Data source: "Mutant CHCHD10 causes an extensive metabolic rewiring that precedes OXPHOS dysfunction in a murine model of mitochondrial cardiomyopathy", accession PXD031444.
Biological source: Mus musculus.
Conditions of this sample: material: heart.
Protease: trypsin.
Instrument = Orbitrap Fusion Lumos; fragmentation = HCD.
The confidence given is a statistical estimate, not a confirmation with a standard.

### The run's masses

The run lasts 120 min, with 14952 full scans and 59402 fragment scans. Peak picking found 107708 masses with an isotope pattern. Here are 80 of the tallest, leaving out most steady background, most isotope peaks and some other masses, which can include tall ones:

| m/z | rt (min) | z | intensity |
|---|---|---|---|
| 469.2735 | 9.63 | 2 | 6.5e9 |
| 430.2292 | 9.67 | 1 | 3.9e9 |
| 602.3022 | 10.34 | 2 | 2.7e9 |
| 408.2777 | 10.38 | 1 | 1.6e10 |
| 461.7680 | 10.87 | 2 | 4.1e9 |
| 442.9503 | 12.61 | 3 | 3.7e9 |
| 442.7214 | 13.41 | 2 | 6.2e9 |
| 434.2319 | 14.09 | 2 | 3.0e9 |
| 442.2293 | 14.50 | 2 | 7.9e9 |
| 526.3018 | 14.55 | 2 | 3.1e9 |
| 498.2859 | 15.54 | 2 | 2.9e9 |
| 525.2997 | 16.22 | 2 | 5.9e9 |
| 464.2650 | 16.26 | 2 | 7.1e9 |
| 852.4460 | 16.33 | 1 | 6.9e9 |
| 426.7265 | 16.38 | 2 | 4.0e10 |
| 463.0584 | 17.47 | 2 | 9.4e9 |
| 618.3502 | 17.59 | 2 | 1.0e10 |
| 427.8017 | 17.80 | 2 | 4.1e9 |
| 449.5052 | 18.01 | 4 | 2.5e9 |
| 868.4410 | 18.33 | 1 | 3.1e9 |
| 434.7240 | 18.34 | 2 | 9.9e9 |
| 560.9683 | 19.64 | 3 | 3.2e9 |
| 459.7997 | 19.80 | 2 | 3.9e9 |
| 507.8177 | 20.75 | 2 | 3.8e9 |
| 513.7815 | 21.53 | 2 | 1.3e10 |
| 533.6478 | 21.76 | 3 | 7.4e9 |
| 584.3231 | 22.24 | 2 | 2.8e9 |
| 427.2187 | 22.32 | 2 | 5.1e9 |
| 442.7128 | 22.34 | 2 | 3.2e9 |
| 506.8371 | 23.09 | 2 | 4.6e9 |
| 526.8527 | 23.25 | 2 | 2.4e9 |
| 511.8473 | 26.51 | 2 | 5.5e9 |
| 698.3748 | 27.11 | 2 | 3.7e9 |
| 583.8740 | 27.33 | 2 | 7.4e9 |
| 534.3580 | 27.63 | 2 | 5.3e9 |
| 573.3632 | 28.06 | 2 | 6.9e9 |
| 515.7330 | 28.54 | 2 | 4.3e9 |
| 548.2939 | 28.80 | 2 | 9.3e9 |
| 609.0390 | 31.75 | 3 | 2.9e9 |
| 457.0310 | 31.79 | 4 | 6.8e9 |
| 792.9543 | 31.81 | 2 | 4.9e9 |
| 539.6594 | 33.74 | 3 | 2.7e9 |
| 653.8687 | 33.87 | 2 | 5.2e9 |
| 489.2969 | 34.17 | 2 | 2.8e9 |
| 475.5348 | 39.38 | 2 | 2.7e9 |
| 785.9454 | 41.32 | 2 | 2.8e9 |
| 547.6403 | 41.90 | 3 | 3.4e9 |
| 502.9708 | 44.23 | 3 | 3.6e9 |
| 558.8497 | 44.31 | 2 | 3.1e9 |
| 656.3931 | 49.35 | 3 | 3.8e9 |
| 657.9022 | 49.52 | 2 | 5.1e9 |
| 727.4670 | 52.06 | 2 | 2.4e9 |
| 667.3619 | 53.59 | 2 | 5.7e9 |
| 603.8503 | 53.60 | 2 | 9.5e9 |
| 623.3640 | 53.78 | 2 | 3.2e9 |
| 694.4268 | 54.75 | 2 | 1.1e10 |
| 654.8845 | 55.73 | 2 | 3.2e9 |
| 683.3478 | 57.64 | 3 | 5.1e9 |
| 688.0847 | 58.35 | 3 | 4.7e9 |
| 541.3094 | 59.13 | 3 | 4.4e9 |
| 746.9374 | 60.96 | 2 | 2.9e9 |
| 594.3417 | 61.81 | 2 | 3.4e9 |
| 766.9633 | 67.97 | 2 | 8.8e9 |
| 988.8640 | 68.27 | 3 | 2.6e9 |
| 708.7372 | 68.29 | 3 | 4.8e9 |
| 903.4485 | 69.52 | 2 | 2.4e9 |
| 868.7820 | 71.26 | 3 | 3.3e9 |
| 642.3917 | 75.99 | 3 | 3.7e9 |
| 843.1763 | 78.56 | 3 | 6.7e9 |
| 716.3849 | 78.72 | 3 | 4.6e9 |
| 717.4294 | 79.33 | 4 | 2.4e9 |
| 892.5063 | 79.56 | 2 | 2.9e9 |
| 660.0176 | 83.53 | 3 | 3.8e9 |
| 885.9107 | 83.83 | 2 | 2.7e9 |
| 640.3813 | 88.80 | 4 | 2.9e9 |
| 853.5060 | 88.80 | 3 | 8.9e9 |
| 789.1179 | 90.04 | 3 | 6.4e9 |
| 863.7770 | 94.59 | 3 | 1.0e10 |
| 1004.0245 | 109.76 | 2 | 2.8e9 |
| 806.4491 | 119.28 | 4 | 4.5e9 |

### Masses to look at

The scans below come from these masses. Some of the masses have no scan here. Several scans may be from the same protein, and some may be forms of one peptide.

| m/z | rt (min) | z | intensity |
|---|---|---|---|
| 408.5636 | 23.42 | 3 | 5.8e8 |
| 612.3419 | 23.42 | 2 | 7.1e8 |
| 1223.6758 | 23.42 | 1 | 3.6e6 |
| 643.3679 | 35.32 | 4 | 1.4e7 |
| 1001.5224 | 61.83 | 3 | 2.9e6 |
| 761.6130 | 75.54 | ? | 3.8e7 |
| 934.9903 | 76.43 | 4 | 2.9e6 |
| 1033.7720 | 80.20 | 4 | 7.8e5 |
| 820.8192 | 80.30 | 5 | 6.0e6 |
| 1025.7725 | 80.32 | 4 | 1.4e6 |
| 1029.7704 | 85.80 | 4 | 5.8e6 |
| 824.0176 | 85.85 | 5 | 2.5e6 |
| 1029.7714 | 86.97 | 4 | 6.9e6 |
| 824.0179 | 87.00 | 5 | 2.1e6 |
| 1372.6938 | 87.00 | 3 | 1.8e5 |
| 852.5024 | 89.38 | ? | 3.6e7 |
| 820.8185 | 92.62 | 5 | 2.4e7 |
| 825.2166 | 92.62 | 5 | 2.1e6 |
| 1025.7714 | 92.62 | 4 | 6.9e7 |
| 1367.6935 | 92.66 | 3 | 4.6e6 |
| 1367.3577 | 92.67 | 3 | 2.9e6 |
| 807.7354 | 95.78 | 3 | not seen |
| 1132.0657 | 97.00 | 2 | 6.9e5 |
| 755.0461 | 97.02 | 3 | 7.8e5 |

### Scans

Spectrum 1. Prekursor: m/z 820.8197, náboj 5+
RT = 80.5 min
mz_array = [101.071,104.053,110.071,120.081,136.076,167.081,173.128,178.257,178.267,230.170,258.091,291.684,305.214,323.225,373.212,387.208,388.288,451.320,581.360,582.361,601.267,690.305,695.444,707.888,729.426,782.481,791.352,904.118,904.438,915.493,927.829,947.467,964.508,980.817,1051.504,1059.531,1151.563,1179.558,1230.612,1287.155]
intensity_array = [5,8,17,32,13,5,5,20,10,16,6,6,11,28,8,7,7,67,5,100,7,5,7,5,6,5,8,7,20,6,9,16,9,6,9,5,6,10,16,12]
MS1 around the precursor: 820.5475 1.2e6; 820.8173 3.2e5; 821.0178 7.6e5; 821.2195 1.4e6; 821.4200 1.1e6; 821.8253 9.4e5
Proposed sequence: [TMTpro]-FRC[Carbamidomethyl]PETLFQPSFIGMESAGIHETTYNSIMK[TMTpro] (confidence 90%)
Source protein: Actin, alpha cardiac muscle 1 (Actc1, P68033) (or a close relative)
What each peak is:
y1 +K[TMTpro]: 451.320
y2 +M: 582.361
y2 2+: 291.684
y3 +I: 695.444
y4 +S: 782.481
b13 2+: 964.508
b19 2+: 1230.612
b20 2+ +I: 1287.155
b21 3+ +H: 904.118
b23 3+ +ET: 980.817
C[Carbamidomethyl]P internal: 258.091
Imm-Q: 101.071
Imm-M: 104.053
Imm-H: 110.071
Imm-F: 120.081
Imm-Y: 136.076
tag ion: 305.214

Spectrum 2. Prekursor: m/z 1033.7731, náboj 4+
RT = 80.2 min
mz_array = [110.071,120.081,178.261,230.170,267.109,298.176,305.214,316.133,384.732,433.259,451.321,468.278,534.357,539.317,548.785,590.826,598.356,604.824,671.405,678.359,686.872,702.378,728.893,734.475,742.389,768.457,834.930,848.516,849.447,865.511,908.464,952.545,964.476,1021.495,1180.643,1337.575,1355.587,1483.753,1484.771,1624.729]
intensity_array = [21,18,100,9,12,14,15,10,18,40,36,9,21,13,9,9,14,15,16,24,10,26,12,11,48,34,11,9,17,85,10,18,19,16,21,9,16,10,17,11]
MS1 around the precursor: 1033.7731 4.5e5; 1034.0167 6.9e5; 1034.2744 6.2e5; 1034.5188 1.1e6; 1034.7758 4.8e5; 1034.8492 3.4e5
Proposed sequence: [TMTpro]-FRC[Carbamidomethyl]PETLFQPSFIGM[Oxidation]ESAGIHETTYNSIM[Oxidation]K[TMTpro] (confidence 60%)
Source protein: Actin, alpha cardiac muscle 1 (Actc1, P68033) (or a close relative), if the peptide is right
What each peak is:
y1 +K[TMTpro]: 451.321
y2 +M[Oxidation]: 598.356
b7 2+: 604.824
b8 2+ +F: 678.359
b9 2+ +Q: 742.389
y2-CH4SO: 534.357
y4-CH4SO: 734.475
y5-CH4SO: 848.516
Imm-H: 110.071
Imm-F: 120.081
tag ion: 305.214

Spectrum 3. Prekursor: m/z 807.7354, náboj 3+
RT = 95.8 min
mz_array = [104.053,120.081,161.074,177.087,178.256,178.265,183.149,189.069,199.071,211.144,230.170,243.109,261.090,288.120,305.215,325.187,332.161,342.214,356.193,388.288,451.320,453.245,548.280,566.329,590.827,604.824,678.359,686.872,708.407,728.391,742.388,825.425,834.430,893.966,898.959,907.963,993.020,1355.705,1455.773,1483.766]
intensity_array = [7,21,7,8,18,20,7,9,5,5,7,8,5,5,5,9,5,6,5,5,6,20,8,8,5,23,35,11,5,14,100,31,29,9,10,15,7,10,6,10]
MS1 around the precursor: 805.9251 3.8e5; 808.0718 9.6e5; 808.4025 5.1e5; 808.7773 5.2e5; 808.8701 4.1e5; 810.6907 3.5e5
Proposed sequence: [TMTpro]-FRC[Carbamidomethyl]PETLFQPSFIGMESA (confidence 90%)
Source protein: Actin, alpha cardiac muscle 1 (Actc1, P68033) (or a close relative)
What each peak is:
y2 +SA: 177.087
b6 2+: 548.280
b7 2+ +L: 604.824
b8 +F: 1355.705
b8 2+: 678.359
b9 +Q: 1483.766
b9 2+: 742.388
b11 2+ +PS: 834.430
b12 2+ +F: 907.963
b14 2+ +IG: 993.020
y3-H2O: 288.120
b11-H2O 2+: 825.425
b12-H2O 2+: 898.959
a9: 1455.773
GM-CO internal: 161.074
GM internal: 189.069
ME internal: 261.090
PSF internal: 332.161
Imm-M: 104.053
Imm-F: 120.081
tag ion: 305.215

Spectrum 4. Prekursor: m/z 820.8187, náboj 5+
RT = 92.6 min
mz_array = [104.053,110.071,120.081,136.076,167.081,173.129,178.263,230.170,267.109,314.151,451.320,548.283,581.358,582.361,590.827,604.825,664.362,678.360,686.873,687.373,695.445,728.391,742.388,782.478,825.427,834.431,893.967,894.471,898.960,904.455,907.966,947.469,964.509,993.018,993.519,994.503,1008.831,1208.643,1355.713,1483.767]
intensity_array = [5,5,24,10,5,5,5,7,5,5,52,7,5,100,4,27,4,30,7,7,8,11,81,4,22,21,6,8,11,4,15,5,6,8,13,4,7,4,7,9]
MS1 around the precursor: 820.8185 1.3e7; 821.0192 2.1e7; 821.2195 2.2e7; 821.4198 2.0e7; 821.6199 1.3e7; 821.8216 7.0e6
Same precursor as scan 1, but 12 min later. Shared peaks include scan 1's b13 2+, y1, y2, y3 and y4.
Proposed sequence: [TMTpro]-FRC[Carbamidomethyl]PETLFQPSFIGMESAGIHETTYNSIMK[TMTpro] (confidence 90%)
Source protein: Actin, alpha cardiac muscle 1 (Actc1, P68033) (or a close relative)
What each peak is:
y1 +K[TMTpro]: 451.320
y2 +M: 582.361
y3 +I: 695.445
y4 +S: 782.478
b5: 994.503
b6 2+ +T: 548.283
b7 +L: 1208.643
b7 2+: 604.825
b8 +F: 1355.713
b8 2+: 678.360
b9 +Q: 1483.767
b9 2+: 742.388
b11 2+ +PS: 834.431
b12 2+ +F: 907.966
b13 2+ +I: 964.509
b14 2+ +G: 993.018
b11-H2O 2+: 825.427
b12-H2O 2+: 898.960
HE internal: 267.109
Imm-M: 104.053
Imm-H: 110.071
Imm-F: 120.081
Imm-Y: 136.076
b14 2+ iso1: 993.519

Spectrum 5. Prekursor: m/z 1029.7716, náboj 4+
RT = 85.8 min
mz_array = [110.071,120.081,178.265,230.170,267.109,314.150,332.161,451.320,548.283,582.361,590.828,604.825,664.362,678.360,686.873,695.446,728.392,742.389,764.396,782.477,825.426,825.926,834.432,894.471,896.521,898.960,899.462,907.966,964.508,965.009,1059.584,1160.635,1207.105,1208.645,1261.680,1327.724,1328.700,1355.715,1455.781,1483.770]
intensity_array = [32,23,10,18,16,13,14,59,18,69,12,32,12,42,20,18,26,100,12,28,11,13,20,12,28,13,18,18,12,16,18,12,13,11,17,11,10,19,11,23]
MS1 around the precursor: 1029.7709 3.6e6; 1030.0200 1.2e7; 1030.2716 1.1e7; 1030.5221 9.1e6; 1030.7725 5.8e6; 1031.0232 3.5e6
Against scan 1, this peptide measures about 16.00 Da heavier. The peaks in common include that scan's b13 2+, y1, y2, y3 and y4.
Proposed sequence: [TMTpro]-FRC[Carbamidomethyl]PETLFQPSFIGM[Oxidation]ESAGIHETTYNSIMK[TMTpro] (confidence 99%)
Source protein: Actin, alpha cardiac muscle 1 (Actc1, P68033) (or a close relative)
What each peak is:
y1 +K[TMTpro]: 451.320
y2 +M: 582.361
y3 +I: 695.446
y4 +S: 782.477
y5 +N: 896.521
y6 +Y: 1059.584
y7 +T: 1160.635
y8 +T: 1261.680
y10 2+ +HE: 764.396
b6 2+: 548.283
b7 +L: 1208.645
b7 2+: 604.825
b8 +F: 1355.715
b8 2+: 678.360
b9 +Q: 1483.770
b9 2+: 742.389
b11 2+ +PS: 834.432
b12 2+ +F: 907.966
b13 2+ +I: 964.508
b11-H2O 2+: 825.426
b11-NH3 2+: 825.926
b12-H2O 2+: 898.960
a8: 1327.724
a9: 1455.781
HE internal: 267.109
PSF-H2O internal: 314.150
PSF internal: 332.161
Imm-H: 110.071
Imm-F: 120.081
b12-H2O 2+ iso1: 899.462
b13 2+ iso1: 965.009

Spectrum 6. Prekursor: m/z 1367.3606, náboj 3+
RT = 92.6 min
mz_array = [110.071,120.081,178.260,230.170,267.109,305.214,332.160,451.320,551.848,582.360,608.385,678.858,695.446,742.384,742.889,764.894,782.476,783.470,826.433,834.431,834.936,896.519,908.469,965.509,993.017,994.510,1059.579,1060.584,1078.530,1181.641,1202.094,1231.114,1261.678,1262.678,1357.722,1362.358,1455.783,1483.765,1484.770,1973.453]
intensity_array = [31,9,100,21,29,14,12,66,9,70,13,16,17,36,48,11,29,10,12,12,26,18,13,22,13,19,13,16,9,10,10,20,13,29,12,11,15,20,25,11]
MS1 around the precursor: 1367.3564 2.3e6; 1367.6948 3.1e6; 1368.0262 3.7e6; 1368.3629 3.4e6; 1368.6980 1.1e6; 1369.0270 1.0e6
Same neutral mass as scan 1, in a different charge state, but 12 min later. The peaks in common include scan 1's y1, y2, y3 and y4.
Proposed sequence: [TMTpro]-FRC[Carbamidomethyl]PETLFQPSFIGMESAGIHETTYNSIMK[TMTpro] (confidence 90%)
Source protein: Actin, alpha cardiac muscle 1 (Actc1, P68033) (or a close relative)
What each peak is:
y1 +K[TMTpro]: 451.320
y2 +M: 582.360
y3 +I: 695.446
y4 +S: 782.476
y5 +N: 896.519
y6 +Y: 1059.579
y8 +TT: 1261.678
b2 +[TMTpro]-FR: 608.385
b5 +C[Carbamidomethyl]PE: 994.510
b9: 1483.765
b9 2+: 742.384
b11 2+ +PS: 834.431
b14 2+ +FIG: 993.017
b18 2+: 1202.094
b6-NH3: 1078.530
a9: 1455.783
HE internal: 267.109
PSF internal: 332.160
Imm-H: 110.071
Imm-F: 120.081
tag ion: 305.214
b9 2+ iso1: 742.889
y6 iso1: 1060.584
b9 iso1: 1484.770

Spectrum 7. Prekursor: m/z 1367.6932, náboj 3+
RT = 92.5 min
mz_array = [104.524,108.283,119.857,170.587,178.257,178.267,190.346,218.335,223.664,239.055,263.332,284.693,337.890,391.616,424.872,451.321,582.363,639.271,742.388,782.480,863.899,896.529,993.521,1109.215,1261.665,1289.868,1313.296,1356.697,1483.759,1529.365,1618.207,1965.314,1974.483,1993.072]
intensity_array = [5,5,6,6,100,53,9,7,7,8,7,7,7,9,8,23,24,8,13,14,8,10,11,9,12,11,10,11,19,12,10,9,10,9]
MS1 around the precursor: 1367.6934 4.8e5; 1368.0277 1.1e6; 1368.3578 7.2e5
Proposed sequence: [TMTpro]-FRC[Carbamidomethyl]PETLFQPSFIGMESAGIHETTYNSIMK[TMTpro] picked at isotope +1 (confidence 60%)
Source protein: Actin, alpha cardiac muscle 1 (Actc1, P68033) (or a close relative), if the peptide is right
What each peak is:
y1 +K[TMTpro]: 451.321
y2 +M: 582.363
y4 +SI: 782.480
y5 +N: 896.529
y8 +TTY: 1261.665
b9: 1483.759
b9 2+: 742.388

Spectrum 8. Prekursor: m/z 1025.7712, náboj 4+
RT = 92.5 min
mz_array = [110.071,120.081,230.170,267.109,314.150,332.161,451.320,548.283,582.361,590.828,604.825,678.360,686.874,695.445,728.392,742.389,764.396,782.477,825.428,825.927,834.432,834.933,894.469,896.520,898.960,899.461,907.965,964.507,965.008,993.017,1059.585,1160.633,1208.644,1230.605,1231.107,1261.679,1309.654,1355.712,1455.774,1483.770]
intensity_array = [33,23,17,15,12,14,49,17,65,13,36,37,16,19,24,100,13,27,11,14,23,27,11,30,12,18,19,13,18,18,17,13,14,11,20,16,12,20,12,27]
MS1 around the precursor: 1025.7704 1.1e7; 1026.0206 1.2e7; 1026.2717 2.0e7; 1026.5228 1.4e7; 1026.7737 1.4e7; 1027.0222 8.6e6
The same neutral mass as scan 4, at another charge and at about the same time. Shared peaks include scan 4's b11 2+, b12 2+, b13 2+, b14 2+, y1, y2, y3 and y4.
Proposed sequence: [TMTpro]-FRC[Carbamidomethyl]PETLFQPSFIGMESAGIHETTYNSIMK[TMTpro] (confidence 99%)
Source protein: Actin, alpha cardiac muscle 1 (Actc1, P68033) (or a close relative)
What each peak is:
y1 +K[TMTpro]: 451.320
y2 +M: 582.361
y3 +I: 695.445
y4 +S: 782.477
y5 +N: 896.520
y6 +Y: 1059.585
y7 +T: 1160.633
y8 +T: 1261.679
y10 2+ +HE: 764.396
b6 2+: 548.283
b7 +L: 1208.644
b7 2+: 604.825
b8 +F: 1355.712
b8 2+: 678.360
b9 +Q: 1483.770
b9 2+: 742.389
b11 2+ +PS: 834.432
b12 2+ +F: 907.965
b13 2+ +I: 964.507
b14 2+ +G: 993.017
b19 2+: 1230.605
b11-H2O 2+: 825.428
b12-H2O 2+: 898.960
a9: 1455.774
HE internal: 267.109
PSF-H2O internal: 314.150
PSF internal: 332.161
Imm-H: 110.071
Imm-F: 120.081
b11-H2O 2+ iso1: 825.927
b11 2+ iso1: 834.933
b12-H2O 2+ iso1: 899.461
b13 2+ iso1: 965.008
b19 2+ iso1: 1231.107

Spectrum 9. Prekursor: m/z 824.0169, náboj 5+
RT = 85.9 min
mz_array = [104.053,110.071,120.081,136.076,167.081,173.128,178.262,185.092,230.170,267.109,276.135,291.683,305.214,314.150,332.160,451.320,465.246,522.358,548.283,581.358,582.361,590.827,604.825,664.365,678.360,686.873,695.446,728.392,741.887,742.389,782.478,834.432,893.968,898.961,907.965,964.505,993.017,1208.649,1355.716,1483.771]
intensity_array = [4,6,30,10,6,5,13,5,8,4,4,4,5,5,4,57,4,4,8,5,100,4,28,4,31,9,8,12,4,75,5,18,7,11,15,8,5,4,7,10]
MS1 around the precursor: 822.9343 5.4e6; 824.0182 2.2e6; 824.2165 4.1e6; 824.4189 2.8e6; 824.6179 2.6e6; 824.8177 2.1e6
The same neutral mass as scan 5, in a different charge state and at about the same time. Recurring here: that scan's b9 2+, b11 2+, b12 2+, b13 2+, y1, y2, y3 and y4.
Proposed sequence: [TMTpro]-FRC[Carbamidomethyl]PETLFQPSFIGM[Oxidation]ESAGIHETTYNSIMK[TMTpro] (confidence 90%)
Source protein: Actin, alpha cardiac muscle 1 (Actc1, P68033) (or a close relative)
What each peak is:
y1 +K[TMTpro]: 451.320
y2 +M: 582.361
y2 2+: 291.683
y3 +I: 695.446
y4 +S: 782.478
b6 2+: 548.283
b7 +L: 1208.649
b7 2+: 604.825
b8 +F: 1355.716
b8 2+: 678.360
b9 +Q: 1483.771
b9 2+: 742.389
b11 2+ +PS: 834.432
b12 2+ +F: 907.965
b13 2+ +I: 964.505
b14 2+ +G: 993.017
b12-H2O 2+: 898.961
PS-H2O internal: 167.081
PS internal: 185.092
HE internal: 267.109
FQ internal: 276.135
PSF-H2O internal: 314.150
PSF internal: 332.160
Imm-M: 104.053
Imm-H: 110.071
Imm-F: 120.081
Imm-Y: 136.076
tag ion: 305.214

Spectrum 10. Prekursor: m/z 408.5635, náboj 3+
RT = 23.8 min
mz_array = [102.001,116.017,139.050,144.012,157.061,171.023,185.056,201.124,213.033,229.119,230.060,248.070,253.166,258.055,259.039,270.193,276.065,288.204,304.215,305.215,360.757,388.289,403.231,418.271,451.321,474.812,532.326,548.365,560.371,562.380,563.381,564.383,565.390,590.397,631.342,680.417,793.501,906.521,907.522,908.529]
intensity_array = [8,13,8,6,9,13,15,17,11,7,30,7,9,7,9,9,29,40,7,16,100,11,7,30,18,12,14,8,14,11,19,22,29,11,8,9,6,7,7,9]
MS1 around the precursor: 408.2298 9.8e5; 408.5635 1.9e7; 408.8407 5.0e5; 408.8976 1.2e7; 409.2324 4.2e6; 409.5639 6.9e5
Proposed sequence: C[Carbamidomethyl]DIDIRK[TMTpro] (confidence 99%)
Source protein: Actin, alpha cardiac muscle 1 (Actc1, P68033) (or a close relative)
What each peak is:
y1 +K[TMTpro]: 451.321
y2 2+ +R: 304.215
y3 2+ +I: 360.757
y4 2+ +D: 418.271
y5 2+ +I: 474.812
y6 2+ +D: 532.326
b2 +C[Carbamidomethyl]D: 276.065
y2-NH3: 590.397
b2-H2O: 258.055
a2: 248.070
tag ion: 305.215

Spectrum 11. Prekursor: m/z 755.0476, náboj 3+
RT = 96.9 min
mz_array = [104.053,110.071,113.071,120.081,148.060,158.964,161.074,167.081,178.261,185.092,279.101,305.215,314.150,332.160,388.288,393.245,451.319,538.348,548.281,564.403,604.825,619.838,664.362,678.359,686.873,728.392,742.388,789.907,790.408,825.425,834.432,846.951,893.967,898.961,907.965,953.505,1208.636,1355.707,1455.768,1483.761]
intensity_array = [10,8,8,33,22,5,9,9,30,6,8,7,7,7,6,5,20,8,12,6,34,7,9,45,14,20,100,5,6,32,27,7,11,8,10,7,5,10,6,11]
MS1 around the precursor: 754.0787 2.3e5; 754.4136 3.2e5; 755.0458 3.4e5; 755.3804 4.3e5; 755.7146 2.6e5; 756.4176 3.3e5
Relative to scan 3, this peptide measures about 158.06 Da lighter. Shared peaks include that scan's b6 2+, b7 2+, b8, b8 2+, b9, b9 2+, b11 2+ and b12 2+.
Proposed sequence: [TMTpro]-FRC[Carbamidomethyl]PETLFQPSFIGME (confidence 99%)
Source protein: Actin, alpha cardiac muscle 1 (Actc1, P68033) (or a close relative)
What each peak is:
y1 +E: 148.060
y2 +M: 279.101
b6 2+: 548.281
b7 +L: 1208.636
b7 2+: 604.825
b8 +F: 1355.707
b8 2+: 678.359
b9 +Q: 1483.761
b9 2+: 742.388
b11 2+ +PS: 834.432
b12 2+ +F: 907.965
b11-H2O 2+: 825.425
b12-H2O 2+: 898.961
a9: 1455.768
PS-H2O internal: 167.081
PS internal: 185.092
PSF-H2O internal: 314.150
PSF internal: 332.160
Imm-M: 104.053
Imm-F: 120.081
tag ion: 305.215

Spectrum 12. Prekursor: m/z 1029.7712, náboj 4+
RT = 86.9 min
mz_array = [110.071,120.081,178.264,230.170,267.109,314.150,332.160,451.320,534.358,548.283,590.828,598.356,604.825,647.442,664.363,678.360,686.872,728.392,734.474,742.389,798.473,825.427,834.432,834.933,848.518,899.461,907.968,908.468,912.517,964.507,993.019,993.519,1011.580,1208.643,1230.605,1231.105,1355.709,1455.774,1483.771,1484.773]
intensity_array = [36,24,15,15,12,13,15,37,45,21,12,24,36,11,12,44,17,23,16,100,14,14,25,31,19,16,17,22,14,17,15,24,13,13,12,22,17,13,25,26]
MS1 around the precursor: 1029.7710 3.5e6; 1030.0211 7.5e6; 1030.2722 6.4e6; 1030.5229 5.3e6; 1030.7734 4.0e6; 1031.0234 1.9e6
The same precursor as scan 5. A modification may sit on another residue here, which would move the fragments between the two sites. Recurring here: that scan's b8, b8 2+, b9, b9 2+, b11 2+, b12 2+, b13 2+ and y1.
Proposed sequence: [TMTpro]-FRC[Carbamidomethyl]PETLFQPSFIGMESAGIHETTYNSIM[Oxidation]K[TMTpro] (confidence 90%)
Source protein: Actin, alpha cardiac muscle 1 (Actc1, P68033) (or a close relative)
What each peak is:
y1 +K[TMTpro]: 451.320
y2 +M[Oxidation]: 598.356
y4 +SI: 798.473
y5 +N: 912.517
b6 2+: 548.283
b7 +L: 1208.643
b7 2+: 604.825
b8 +F: 1355.709
b8 2+: 678.360
b9 +Q: 1483.771
b9 2+: 742.389
b11 2+ +PS: 834.432
b12 2+ +F: 907.968
b13 2+ +I: 964.507
b14 2+ +G: 993.019
b19 2+: 1230.605
y2-CH4SO: 534.358
y3-CH4SO: 647.442
y4-CH4SO: 734.474
y5-CH4SO: 848.518
y6-CH4SO: 1011.580
b11-H2O 2+: 825.427
b12-NH3 2+: 899.461
a9: 1455.774
HE internal: 267.109
PSF-H2O internal: 314.150
PSF internal: 332.160
Imm-H: 110.071
Imm-F: 120.081
b11 2+ iso1: 834.933
b12 2+ iso1: 908.468
b14 2+ iso1: 993.519
b19 2+ iso1: 1231.105
b9 iso1: 1484.773

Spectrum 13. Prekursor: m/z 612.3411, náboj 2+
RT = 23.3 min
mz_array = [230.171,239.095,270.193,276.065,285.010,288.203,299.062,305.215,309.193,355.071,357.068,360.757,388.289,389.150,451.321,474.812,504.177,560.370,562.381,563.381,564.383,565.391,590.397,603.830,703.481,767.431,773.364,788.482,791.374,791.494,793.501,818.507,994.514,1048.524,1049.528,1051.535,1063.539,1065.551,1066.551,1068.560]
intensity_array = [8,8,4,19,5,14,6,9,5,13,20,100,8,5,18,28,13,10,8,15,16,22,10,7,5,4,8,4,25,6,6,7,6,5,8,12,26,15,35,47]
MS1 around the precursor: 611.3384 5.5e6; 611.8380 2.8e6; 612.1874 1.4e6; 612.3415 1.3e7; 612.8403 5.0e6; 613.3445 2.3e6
Same neutral mass as scan 10, at another charge. Recurring here: that scan's b2, y1 and y5 2+.
Proposed sequence: C[Carbamidomethyl]DIDIRK[TMTpro] (confidence 90%)
Source protein: Actin, alpha cardiac muscle 1 (Actc1, P68033) (or a close relative)
What each peak is:
y1 +K[TMTpro]: 451.321
y5 2+: 474.812
b2 +C[Carbamidomethyl]D: 276.065
b3 +I: 389.150
b4 +D: 504.177
b6 +IR: 773.364
y2-NH3: 590.397
y3-NH3: 703.481
y4-NH3: 818.507
parent-NH3 2+: 603.830
tag ion: 305.215

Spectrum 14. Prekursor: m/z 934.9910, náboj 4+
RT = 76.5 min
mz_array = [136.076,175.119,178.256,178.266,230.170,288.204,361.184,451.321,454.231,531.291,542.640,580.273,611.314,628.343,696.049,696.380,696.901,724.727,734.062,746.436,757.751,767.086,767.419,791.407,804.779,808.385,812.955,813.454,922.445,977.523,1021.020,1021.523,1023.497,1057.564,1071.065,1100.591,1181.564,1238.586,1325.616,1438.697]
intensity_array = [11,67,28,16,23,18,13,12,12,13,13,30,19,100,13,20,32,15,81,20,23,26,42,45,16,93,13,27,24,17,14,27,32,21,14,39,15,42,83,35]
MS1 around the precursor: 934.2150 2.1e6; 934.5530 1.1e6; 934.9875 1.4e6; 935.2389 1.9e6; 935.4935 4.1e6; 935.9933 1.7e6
Proposed sequence: [TMTpro]-C[Carbamidomethyl]DIDIRK[TMTpro]DLYANNVLSGGTTMYPGIADR (confidence 99%)
Source protein: Actin, alpha cardiac muscle 1 (Actc1, P68033) (or a close relative)
What each peak is:
y1 +R: 175.119
y3 +AD: 361.184
y5 +GI: 531.291
y6 +P: 628.343
y7 +Y: 791.407
y8 +M: 922.445
y9 +T: 1023.497
y11 +GT: 1181.564
y12 +G: 1238.586
y13 +S: 1325.616
y14 +L: 1438.697
b2 +[TMTpro]-C[Carbamidomethyl]D: 580.273
b4 +ID: 808.385
b8 2+: 812.955
b12 3+: 696.049
b13 2+ +N: 1100.591
b13 3+: 734.062
b14 3+ +V: 767.086
b15 3+ +L: 804.779
y6-NH3: 611.314
b7-H2O 2+: 746.436
PGIAD internal: 454.231
Imm-Y: 136.076
b12 3+ iso1: 696.380
b14 3+ iso1: 767.419

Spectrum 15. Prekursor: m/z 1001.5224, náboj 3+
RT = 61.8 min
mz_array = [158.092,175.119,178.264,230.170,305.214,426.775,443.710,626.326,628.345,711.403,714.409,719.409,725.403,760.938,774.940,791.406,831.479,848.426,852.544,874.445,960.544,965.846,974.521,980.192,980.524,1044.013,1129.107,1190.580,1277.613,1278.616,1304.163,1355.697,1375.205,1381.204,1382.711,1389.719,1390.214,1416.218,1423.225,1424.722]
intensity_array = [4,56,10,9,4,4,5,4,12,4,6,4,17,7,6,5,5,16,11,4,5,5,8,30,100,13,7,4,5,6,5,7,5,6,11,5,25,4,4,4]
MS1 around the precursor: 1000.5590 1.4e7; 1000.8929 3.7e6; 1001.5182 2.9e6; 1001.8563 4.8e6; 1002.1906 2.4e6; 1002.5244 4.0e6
Proposed sequence: unidentified

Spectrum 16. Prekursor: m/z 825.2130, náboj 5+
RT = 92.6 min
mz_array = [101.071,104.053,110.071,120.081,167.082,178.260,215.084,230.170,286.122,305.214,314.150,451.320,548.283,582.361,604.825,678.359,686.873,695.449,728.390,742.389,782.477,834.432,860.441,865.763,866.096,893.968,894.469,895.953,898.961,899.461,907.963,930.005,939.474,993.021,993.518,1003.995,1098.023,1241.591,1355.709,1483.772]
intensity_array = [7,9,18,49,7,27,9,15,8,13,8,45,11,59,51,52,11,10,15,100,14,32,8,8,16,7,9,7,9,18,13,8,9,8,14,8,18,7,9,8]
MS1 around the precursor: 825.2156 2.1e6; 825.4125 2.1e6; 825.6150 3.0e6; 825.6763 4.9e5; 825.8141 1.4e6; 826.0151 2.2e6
Relative to scan 1, the neutral mass is about 21.97 Da heavier. The peaks in common include scan 1's y1, y2, y3 and y4.
Proposed sequence: [TMTpro]-FRC[Carbamidomethyl]PETLFQPSFIGMESAGIHETTYNSIMK[TMTpro] and a sodium ion in place of a proton (+21.982 Da), position not fixed by the fragments (confidence 90%)
Source protein: Actin, alpha cardiac muscle 1 (Actc1, P68033) (or a close relative)
What each peak is:
y1 +K[TMTpro]: 451.320
y2 +M: 582.361
y3 +I: 695.449
y4 +S: 782.477
y12 2+: 860.441
y13 2+ +A: 895.953
y14 2+ +S: 939.474
y15 2+ +E: 1003.995
y17 2+ +GM: 1098.023
b6 2+: 548.283
b7 2+ +L: 604.825
b8 +F: 1355.709
b8 2+: 678.359
b9 +Q: 1483.772
b9 2+: 742.389
b11 2+ +PS: 834.432
b12 2+ +F: 907.963
b14 2+ +IG: 993.021
b12-H2O 2+: 898.961
b12-NH3 2+: 899.461
Imm-Q: 101.071
Imm-M: 104.053
Imm-H: 110.071
Imm-F: 120.081
tag ion: 305.214
b14 2+ iso1: 993.518

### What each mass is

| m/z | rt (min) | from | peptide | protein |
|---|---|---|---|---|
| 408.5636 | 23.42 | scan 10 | C[Carbamidomethyl]DIDIRK[TMTpro] | Actc1 (or a close relative) |
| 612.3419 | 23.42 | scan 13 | C[Carbamidomethyl]DIDIRK[TMTpro] | Actc1 (or a close relative) |
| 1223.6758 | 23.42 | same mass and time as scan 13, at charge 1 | C[Carbamidomethyl]DIDIRK[TMTpro] | Actc1 (or a close relative) |
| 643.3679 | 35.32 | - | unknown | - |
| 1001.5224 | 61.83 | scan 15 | unknown | - |
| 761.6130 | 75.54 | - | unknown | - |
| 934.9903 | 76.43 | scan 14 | [TMTpro]-C[Carbamidomethyl]DIDIRK[TMTpro]DLYANNVLSGGTTMYPGIADR | Actc1 (or a close relative) |
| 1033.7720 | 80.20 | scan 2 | [TMTpro]-FRC[Carbamidomethyl]PETLFQPSFIGM[Oxidation]ESAGIHETTYNSIM[Oxidation]K[TMTpro] (uncertain) | Actc1 (or a close relative), if the peptide is right |
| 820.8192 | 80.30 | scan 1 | [TMTpro]-FRC[Carbamidomethyl]PETLFQPSFIGMESAGIHETTYNSIMK[TMTpro] | Actc1 (or a close relative) |
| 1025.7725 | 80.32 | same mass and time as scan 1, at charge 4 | [TMTpro]-FRC[Carbamidomethyl]PETLFQPSFIGMESAGIHETTYNSIMK[TMTpro] | Actc1 (or a close relative) |
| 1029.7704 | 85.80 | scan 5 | [TMTpro]-FRC[Carbamidomethyl]PETLFQPSFIGM[Oxidation]ESAGIHETTYNSIMK[TMTpro] | Actc1 (or a close relative) |
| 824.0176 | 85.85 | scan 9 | [TMTpro]-FRC[Carbamidomethyl]PETLFQPSFIGM[Oxidation]ESAGIHETTYNSIMK[TMTpro] | Actc1 (or a close relative) |
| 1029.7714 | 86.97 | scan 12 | [TMTpro]-FRC[Carbamidomethyl]PETLFQPSFIGMESAGIHETTYNSIM[Oxidation]K[TMTpro] | Actc1 (or a close relative) |
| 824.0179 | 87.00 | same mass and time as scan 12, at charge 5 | [TMTpro]-FRC[Carbamidomethyl]PETLFQPSFIGMESAGIHETTYNSIM[Oxidation]K[TMTpro] | Actc1 (or a close relative) |
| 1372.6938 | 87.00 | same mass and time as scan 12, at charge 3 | [TMTpro]-FRC[Carbamidomethyl]PETLFQPSFIGMESAGIHETTYNSIM[Oxidation]K[TMTpro] | Actc1 (or a close relative) |
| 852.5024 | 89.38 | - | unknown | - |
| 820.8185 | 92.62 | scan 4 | [TMTpro]-FRC[Carbamidomethyl]PETLFQPSFIGMESAGIHETTYNSIMK[TMTpro] | Actc1 (or a close relative) |
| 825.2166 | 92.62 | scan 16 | [TMTpro]-FRC[Carbamidomethyl]PETLFQPSFIGMESAGIHETTYNSIMK[TMTpro] + a sodium ion in place of a proton (+21.982 Da) (site open) | Actc1 (or a close relative) |
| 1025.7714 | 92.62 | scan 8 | [TMTpro]-FRC[Carbamidomethyl]PETLFQPSFIGMESAGIHETTYNSIMK[TMTpro] | Actc1 (or a close relative) |
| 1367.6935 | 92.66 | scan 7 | [TMTpro]-FRC[Carbamidomethyl]PETLFQPSFIGMESAGIHETTYNSIMK[TMTpro] picked at isotope +1 (uncertain) | Actc1 (or a close relative), if the peptide is right |
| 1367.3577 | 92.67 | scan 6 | [TMTpro]-FRC[Carbamidomethyl]PETLFQPSFIGMESAGIHETTYNSIMK[TMTpro] | Actc1 (or a close relative) |
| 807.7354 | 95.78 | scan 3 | [TMTpro]-FRC[Carbamidomethyl]PETLFQPSFIGMESA | Actc1 (or a close relative) |
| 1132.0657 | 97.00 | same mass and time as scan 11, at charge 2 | [TMTpro]-FRC[Carbamidomethyl]PETLFQPSFIGME | Actc1 (or a close relative) |
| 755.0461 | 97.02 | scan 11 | [TMTpro]-FRC[Carbamidomethyl]PETLFQPSFIGME | Actc1 (or a close relative) |

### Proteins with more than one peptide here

- Scans 1, 3, 4, 5, 6, 8, 9, 10, 11, 12, 13, 14 and 16: 5 peptides of Actin, alpha cardiac muscle 1 (Actc1, P68033). These scans cover residues 257-314 of its 377 residues. Each could also come from a close relative. Scans 2 and 7 may belong here too.